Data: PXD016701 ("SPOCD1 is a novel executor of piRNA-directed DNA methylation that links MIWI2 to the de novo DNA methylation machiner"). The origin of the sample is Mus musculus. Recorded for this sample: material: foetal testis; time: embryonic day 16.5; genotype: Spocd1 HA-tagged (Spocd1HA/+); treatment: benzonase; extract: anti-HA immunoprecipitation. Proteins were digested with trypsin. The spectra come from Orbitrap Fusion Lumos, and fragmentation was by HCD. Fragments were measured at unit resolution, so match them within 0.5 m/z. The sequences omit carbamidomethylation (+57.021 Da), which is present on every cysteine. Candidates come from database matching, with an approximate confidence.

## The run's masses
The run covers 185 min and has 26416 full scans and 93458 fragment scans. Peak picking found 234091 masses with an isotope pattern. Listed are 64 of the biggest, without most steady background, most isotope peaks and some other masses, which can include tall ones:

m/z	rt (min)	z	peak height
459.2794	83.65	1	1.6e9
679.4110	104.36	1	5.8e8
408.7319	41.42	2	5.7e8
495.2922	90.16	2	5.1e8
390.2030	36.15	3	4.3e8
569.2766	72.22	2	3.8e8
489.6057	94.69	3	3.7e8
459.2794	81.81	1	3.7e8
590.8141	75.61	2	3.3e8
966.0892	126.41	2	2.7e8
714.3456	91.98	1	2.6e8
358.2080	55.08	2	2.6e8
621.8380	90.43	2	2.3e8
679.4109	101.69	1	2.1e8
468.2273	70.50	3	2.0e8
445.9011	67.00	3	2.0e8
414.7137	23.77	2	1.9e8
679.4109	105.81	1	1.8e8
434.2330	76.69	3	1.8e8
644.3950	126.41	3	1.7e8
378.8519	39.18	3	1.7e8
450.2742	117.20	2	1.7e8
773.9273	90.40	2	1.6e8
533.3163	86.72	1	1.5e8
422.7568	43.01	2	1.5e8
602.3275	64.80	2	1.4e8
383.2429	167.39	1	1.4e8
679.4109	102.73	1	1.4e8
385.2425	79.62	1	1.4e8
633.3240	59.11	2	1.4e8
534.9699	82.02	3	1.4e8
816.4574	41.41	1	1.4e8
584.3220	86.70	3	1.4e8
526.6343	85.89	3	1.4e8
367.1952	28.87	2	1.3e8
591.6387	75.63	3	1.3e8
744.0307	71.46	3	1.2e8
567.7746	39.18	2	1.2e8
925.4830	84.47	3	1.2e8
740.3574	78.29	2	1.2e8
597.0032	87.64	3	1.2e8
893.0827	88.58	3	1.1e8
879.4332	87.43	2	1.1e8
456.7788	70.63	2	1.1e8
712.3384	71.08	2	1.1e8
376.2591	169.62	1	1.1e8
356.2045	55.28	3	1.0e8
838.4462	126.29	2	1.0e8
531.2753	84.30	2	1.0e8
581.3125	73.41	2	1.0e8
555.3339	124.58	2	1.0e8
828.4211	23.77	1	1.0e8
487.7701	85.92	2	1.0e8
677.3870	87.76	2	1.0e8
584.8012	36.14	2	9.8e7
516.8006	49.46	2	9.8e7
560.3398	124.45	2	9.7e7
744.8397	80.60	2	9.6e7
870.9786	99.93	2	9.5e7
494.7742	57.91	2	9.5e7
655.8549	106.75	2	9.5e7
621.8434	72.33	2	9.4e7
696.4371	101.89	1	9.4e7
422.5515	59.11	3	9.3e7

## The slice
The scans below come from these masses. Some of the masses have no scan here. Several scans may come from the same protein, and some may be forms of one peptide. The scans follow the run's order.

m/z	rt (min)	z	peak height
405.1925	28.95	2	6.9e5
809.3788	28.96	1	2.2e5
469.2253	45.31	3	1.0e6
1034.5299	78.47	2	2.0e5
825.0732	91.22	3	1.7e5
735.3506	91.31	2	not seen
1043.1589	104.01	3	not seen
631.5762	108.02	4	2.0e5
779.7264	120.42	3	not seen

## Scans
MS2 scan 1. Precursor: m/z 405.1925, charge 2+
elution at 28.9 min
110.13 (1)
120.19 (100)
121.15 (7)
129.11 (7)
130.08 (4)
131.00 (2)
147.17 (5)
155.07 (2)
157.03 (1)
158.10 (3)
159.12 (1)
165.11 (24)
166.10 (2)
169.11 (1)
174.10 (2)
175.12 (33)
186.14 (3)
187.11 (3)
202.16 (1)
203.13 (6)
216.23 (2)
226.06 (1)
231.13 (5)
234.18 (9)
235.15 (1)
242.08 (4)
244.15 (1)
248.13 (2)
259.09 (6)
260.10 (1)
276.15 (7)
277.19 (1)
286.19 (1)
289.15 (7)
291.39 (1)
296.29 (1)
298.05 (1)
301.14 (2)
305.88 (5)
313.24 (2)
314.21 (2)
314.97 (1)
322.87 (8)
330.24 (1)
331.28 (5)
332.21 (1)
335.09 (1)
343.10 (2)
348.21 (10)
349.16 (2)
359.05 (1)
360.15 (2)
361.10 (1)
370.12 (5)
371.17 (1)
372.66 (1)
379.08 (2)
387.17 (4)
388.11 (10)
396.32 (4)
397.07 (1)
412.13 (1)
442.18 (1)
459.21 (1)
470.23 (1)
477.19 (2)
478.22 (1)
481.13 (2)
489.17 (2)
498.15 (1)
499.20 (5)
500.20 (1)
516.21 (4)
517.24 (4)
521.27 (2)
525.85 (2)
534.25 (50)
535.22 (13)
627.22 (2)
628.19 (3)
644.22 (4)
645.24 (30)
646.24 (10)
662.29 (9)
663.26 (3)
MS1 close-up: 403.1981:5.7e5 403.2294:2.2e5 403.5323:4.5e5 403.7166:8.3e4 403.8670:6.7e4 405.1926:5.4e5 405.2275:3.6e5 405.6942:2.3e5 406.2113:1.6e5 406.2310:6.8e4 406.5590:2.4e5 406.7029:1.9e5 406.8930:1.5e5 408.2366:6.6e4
Plausible peptides:
* FQGENSK	99%
Source protein: Coiled-coil domain-containing protein 124 (Ccdc124, Q9D8X2)
Fragment matches:
* 147.17 = y1
* 234.18 = y2
* 348.21 = y3
* 477.19 = y4
* 534.25 = y5
* 662.29 = y6
* 276.15 = b2
* 129.11 = y1-H2O
* 216.23 = y2-H2O
* 516.21 = y5-H2O
* 517.24 = y5-NH3
* 644.22 = y6-H2O
* 322.87 = y6-H2O²⁺
* 259.09 = b2-NH3
* 645.24 = b6-H2O
* 248.13 = a2
* 535.22 = y5 iso1

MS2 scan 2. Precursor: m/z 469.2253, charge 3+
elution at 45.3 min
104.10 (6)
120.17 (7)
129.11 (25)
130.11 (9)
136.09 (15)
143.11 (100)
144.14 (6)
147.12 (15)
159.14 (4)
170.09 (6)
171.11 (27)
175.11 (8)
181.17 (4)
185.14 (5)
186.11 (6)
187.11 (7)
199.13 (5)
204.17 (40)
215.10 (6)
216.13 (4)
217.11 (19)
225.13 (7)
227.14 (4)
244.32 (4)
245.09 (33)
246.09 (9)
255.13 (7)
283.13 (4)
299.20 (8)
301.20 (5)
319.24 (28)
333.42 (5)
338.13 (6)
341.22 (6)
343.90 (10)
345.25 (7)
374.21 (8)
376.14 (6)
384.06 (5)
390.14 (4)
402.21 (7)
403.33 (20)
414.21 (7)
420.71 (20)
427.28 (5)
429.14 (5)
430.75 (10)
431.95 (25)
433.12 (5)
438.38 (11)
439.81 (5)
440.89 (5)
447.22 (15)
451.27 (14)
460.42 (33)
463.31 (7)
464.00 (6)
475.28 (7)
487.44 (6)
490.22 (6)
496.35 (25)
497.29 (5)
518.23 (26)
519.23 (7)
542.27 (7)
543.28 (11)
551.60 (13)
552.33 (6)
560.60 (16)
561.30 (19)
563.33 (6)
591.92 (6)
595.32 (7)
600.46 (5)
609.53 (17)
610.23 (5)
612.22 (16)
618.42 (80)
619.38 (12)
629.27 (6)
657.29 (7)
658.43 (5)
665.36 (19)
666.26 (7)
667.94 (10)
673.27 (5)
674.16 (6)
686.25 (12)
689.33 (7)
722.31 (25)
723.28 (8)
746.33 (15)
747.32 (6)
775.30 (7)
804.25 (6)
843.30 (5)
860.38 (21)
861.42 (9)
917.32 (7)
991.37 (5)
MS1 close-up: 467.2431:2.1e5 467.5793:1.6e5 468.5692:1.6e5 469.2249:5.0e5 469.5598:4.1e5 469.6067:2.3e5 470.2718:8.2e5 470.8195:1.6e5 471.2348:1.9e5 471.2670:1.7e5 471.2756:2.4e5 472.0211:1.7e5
Plausible peptides:
* ISSLSGGGGGGSGGGGGGK	95%
Source protein: Proline-rich protein 9-1 (Chd3, O35328)
Fragment matches:
* 147.12 = y1
* 204.17 = y2
* 245.09 = y7²⁺
* 374.21 = y11²⁺
* 804.25 = y12
* 917.32 = b12
* 129.11 = y1-H2O

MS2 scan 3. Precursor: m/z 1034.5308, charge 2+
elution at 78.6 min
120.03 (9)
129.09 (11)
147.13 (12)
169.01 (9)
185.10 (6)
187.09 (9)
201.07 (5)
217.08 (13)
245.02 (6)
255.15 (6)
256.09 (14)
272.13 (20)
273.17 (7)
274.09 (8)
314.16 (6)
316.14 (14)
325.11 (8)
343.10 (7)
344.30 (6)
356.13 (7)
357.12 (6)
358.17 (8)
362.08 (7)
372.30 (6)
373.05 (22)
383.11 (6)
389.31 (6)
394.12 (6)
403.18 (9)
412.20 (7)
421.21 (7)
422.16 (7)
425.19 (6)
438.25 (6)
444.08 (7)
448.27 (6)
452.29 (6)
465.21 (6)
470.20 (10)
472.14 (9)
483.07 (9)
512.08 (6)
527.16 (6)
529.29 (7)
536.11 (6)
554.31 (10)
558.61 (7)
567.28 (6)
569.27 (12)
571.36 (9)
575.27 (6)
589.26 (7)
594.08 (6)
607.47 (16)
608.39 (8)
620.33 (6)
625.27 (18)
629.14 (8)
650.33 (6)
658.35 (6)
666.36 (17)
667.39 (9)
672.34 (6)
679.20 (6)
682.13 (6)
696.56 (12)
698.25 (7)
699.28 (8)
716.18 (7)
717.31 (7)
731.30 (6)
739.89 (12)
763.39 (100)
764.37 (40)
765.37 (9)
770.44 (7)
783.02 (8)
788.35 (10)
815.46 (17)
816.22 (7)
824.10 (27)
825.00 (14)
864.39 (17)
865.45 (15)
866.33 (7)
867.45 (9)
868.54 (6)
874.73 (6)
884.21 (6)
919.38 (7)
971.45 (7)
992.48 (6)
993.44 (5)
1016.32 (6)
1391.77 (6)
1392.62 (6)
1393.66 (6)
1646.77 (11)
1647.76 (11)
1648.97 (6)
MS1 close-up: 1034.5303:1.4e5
Plausible peptides: unknown

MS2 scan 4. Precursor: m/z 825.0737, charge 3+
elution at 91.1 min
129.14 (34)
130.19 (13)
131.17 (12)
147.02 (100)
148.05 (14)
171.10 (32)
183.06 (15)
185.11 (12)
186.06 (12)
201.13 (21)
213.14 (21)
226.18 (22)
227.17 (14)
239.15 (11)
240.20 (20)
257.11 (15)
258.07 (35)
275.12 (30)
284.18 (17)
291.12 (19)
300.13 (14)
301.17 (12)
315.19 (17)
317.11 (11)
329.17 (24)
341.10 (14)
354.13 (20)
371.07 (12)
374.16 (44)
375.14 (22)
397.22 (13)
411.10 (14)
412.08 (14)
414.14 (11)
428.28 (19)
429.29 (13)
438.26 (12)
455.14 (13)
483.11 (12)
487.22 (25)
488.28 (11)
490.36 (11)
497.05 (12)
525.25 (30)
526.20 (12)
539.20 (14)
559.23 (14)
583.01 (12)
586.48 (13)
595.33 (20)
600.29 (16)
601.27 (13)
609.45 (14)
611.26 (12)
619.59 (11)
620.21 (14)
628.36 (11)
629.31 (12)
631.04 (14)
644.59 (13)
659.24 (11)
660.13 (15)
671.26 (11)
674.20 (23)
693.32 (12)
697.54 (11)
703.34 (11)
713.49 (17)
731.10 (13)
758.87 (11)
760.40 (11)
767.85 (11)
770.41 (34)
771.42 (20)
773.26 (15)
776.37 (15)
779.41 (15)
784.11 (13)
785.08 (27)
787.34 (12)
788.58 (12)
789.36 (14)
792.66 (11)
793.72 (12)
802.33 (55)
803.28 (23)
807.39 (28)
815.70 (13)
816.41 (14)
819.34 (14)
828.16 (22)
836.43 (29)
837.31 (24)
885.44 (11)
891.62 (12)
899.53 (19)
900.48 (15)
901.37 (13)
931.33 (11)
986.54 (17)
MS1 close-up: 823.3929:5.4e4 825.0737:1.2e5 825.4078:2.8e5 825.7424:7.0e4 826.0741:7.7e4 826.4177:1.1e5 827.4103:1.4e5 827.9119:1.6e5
Plausible peptides:
* VAEQMDQPQQTACSEGLLIVQK	99%
Source protein: DNA-3-methyladenine glycosylase (Mpg, Q04841)
Fragment matches:
* 147.02 = y1
* 275.12 = y2
* 374.16 = y3
* 487.22 = y4
* 600.29 = y5
* 713.49 = y6
* 770.41 = y7
* 899.53 = y8
* 986.54 = y9
* 609.45 = y11²⁺
* 836.43 = y15²⁺
* 171.10 = b2
* 300.13 = b3
* 559.23 = b5
* 674.20 = b6
* 802.33 = b7
* 257.11 = y2-H2O
* 258.07 = y2-NH3
* 411.10 = b4-NH3
* 488.28 = y4 iso1
* 771.42 = y7 iso1
* 803.28 = b7 iso1

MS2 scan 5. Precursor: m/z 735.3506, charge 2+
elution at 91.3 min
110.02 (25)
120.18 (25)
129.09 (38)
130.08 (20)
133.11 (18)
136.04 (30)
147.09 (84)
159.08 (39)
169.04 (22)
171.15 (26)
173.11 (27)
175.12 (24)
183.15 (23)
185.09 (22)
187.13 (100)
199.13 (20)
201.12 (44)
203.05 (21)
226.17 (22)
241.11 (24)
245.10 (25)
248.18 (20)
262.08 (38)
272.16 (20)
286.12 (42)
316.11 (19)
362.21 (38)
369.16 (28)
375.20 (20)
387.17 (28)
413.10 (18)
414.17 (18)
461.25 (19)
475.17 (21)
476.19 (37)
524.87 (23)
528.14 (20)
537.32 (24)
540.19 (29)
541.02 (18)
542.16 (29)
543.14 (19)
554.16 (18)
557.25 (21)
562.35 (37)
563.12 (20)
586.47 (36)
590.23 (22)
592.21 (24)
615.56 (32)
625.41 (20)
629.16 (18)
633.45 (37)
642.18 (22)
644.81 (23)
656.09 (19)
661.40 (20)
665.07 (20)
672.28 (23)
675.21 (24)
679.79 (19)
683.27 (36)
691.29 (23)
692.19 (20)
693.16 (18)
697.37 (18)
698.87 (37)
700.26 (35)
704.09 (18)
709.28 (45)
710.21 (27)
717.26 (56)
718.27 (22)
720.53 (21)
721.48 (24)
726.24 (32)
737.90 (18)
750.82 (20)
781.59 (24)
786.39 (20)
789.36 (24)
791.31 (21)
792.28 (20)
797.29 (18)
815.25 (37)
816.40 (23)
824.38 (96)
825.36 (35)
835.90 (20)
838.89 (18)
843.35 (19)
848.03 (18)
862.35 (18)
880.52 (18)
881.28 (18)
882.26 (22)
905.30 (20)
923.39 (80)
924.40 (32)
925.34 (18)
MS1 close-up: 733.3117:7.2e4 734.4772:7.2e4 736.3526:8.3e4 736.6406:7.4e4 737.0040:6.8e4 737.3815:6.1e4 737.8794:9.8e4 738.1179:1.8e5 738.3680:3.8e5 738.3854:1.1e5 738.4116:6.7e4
Plausible peptides:
* DAVTCVDFSLNTK	99%
Source protein: POC1 centriolar protein homolog A (Poc1a, Q8JZX3)
Fragment matches:
* 147.09 = y1
* 248.18 = y2
* 362.21 = y3
* 475.17 = y4
* 562.35 = y5
* 709.28 = y6
* 824.38 = y7
* 923.39 = y8
* 187.13 = b2
* 286.12 = b3
* 387.17 = b4
* 129.09 = y1-H2O
* 169.04 = b2-H2O
* 369.16 = b4-H2O
* 159.08 = a2
* 726.24 = precursor-H2O²⁺
* 120.18 = immonium F
* 710.21 = y6 iso1
* 825.36 = y7 iso1
* 924.40 = y8 iso1

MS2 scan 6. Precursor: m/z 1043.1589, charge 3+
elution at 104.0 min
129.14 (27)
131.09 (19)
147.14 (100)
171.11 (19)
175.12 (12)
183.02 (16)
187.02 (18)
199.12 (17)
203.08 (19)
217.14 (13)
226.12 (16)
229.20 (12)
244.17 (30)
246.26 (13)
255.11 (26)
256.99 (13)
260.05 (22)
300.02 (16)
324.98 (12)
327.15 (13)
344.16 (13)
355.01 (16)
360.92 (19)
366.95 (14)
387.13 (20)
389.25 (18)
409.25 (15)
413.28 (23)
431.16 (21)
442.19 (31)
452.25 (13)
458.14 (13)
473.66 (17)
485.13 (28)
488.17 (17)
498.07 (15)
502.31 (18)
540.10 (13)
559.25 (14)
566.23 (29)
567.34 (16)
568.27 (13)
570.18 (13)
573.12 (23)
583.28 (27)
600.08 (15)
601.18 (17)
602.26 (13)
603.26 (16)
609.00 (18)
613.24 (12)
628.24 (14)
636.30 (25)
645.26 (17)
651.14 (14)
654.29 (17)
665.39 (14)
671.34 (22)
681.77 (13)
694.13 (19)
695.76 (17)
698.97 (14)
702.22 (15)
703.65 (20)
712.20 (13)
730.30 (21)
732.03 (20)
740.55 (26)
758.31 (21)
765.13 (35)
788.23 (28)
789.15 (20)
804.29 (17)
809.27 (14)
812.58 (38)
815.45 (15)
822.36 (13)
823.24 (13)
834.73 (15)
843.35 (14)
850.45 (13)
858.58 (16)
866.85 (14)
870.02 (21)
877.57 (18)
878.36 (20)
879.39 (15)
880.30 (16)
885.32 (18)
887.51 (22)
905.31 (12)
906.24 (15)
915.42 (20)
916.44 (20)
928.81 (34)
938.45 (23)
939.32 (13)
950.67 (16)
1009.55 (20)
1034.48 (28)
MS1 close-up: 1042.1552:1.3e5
Plausible peptides:
* LGSEDVESQDPDSTSLLESEAPRDYFLK	99%
Source protein: E3 ubiquitin-protein ligase TRIM47 (Trim47, Q8C0E3)
Fragment matches:
* 147.14 = y1
* 260.05 = y2
* 570.18 = y4
* 938.45 = y7
* 1009.55 = y8
* 834.73 = y14²⁺
* 928.81 = y16²⁺
* 1034.48 = y18²⁺
* 171.11 = b2
* 387.13 = b4
* 502.31 = b5
* 601.18 = b6
* 730.30 = b7
* 887.51 = b17²⁺
* 583.28 = b6-H2O
* 765.13 = b15-H2O²⁺ or y20-H2O³⁺
* 939.32 = y7 iso1

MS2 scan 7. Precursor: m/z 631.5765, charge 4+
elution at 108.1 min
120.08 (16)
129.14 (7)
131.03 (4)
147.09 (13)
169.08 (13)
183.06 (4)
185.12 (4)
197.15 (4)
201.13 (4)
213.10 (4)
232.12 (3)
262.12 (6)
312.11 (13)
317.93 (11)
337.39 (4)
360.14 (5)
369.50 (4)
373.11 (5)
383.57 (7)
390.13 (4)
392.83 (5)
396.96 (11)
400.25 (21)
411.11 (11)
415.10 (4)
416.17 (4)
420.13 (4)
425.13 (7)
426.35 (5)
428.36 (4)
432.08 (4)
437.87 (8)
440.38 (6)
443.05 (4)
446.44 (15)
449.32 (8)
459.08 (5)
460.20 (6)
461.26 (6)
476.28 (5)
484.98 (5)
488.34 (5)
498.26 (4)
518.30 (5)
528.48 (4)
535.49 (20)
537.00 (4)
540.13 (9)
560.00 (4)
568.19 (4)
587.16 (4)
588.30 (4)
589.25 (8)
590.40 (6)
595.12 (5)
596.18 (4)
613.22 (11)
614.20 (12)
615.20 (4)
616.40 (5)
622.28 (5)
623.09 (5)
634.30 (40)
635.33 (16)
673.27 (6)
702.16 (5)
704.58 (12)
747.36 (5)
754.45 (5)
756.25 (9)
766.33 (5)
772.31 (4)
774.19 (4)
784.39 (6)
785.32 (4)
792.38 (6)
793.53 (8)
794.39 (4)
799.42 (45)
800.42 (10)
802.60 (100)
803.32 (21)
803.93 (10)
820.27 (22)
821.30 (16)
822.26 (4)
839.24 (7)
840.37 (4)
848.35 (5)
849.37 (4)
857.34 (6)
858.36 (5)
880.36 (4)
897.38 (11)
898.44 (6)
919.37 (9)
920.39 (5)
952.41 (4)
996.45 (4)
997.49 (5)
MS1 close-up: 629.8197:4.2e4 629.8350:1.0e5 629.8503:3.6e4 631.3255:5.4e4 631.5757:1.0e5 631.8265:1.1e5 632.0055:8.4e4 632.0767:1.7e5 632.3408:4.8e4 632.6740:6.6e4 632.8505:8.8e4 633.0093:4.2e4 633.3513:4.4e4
Plausible peptides:
* GKQFPDFVPVDIDTDTIPFKDK with an M+1 precursor	99%
Source protein: ATP-dependent RNA helicase DDX55 (Ddx55, Q6ZPL9)
Fragment matches:
* 147.09 = y1
* 262.12 = y2
* 390.13 = y3
* 634.30 = y5
* 317.93 = y5²⁺
* 747.36 = y6
* 848.35 = y7
* 704.58 = y12²⁺
* 802.60 = y14²⁺
* 535.49 = y14³⁺
* 461.26 = b4
* 673.27 = b6
* 820.27 = b7
* 919.37 = b8
* 169.08 = b2-NH3
* 540.13 = b5-H2O
* 803.32 = b7-NH3
* 120.08 = immonium F
* 635.33 = y5 iso1
* 920.39 = b8 iso1

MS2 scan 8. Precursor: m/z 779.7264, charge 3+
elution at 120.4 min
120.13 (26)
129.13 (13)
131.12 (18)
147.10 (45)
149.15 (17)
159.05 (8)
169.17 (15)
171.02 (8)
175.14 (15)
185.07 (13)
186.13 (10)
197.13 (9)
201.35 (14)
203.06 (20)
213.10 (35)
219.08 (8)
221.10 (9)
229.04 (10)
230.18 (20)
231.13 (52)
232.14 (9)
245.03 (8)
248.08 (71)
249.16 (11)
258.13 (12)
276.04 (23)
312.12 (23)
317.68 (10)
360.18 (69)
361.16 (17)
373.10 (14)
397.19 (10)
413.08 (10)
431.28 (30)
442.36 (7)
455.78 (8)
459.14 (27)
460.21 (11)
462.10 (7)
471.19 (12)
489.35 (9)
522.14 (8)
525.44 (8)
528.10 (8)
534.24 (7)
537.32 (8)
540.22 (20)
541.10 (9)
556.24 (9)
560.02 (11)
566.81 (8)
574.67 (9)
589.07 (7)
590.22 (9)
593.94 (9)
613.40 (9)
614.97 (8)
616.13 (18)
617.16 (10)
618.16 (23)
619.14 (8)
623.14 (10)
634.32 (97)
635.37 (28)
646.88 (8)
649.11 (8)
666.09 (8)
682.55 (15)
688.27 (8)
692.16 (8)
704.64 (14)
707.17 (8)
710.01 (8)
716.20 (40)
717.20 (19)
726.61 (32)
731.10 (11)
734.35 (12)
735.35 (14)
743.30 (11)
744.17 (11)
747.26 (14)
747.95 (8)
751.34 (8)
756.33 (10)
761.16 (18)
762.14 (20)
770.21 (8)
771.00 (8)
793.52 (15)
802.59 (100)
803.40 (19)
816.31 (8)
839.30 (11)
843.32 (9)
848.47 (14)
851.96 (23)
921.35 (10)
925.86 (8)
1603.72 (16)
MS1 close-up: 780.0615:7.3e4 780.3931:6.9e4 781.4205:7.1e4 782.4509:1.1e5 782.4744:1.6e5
Plausible peptides:
* QFPDFVPVDIDTDTIPFKDK	99%
Source protein: ATP-dependent RNA helicase DDX55 (Ddx55, Q6ZPL9)
Fragment matches:
* 147.10 = y1
* 537.32 = y4
* 634.32 = y5
* 317.68 = y5²⁺
* 747.26 = y6
* 848.47 = y7
* 590.22 = y10²⁺
* 646.88 = y11²⁺
* 704.64 = y12²⁺
* 1603.72 = y14
* 802.59 = y14²⁺
* 851.96 = y15²⁺
* 925.86 = y16²⁺
* 276.04 = b2
* 373.10 = b3
* 734.35 = b6
* 129.13 = y1-H2O
* 258.13 = b2-H2O
* 471.19 = b4-NH3
* 618.16 = b5-NH3
* 716.20 = b6-H2O
* 248.08 = a2
* 688.27 = y18³⁺ or b12²⁺
* 120.13 = immonium F
* 619.14 = b5-NH3 iso1
* 717.20 = b6-H2O iso1

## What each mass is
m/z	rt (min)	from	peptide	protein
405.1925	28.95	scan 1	FQGENSK	Ccdc124
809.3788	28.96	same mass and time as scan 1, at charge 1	FQGENSK	Ccdc124
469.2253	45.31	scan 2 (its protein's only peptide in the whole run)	ISSLSGGGGGGSGGGGGGK	Chd3 (rests on one peptide)
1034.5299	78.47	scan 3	unknown	-
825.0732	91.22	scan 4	VAEQMDQPQQTACSEGLLIVQK	Mpg
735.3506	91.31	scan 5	DAVTCVDFSLNTK	Poc1a
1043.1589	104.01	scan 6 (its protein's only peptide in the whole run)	LGSEDVESQDPDSTSLLESEAPRDYFLK	Trim47 (rests on one peptide)
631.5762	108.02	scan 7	GKQFPDFVPVDIDTDTIPFKDK with an M+1 precursor	Ddx55
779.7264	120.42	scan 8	QFPDFVPVDIDTDTIPFKDK	Ddx55

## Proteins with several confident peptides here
- Scans 7 and 8: 2 peptides of ATP-dependent RNA helicase DDX55 (Ddx55, Q6ZPL9). These scans cover residues 468-489 of its 600 residues.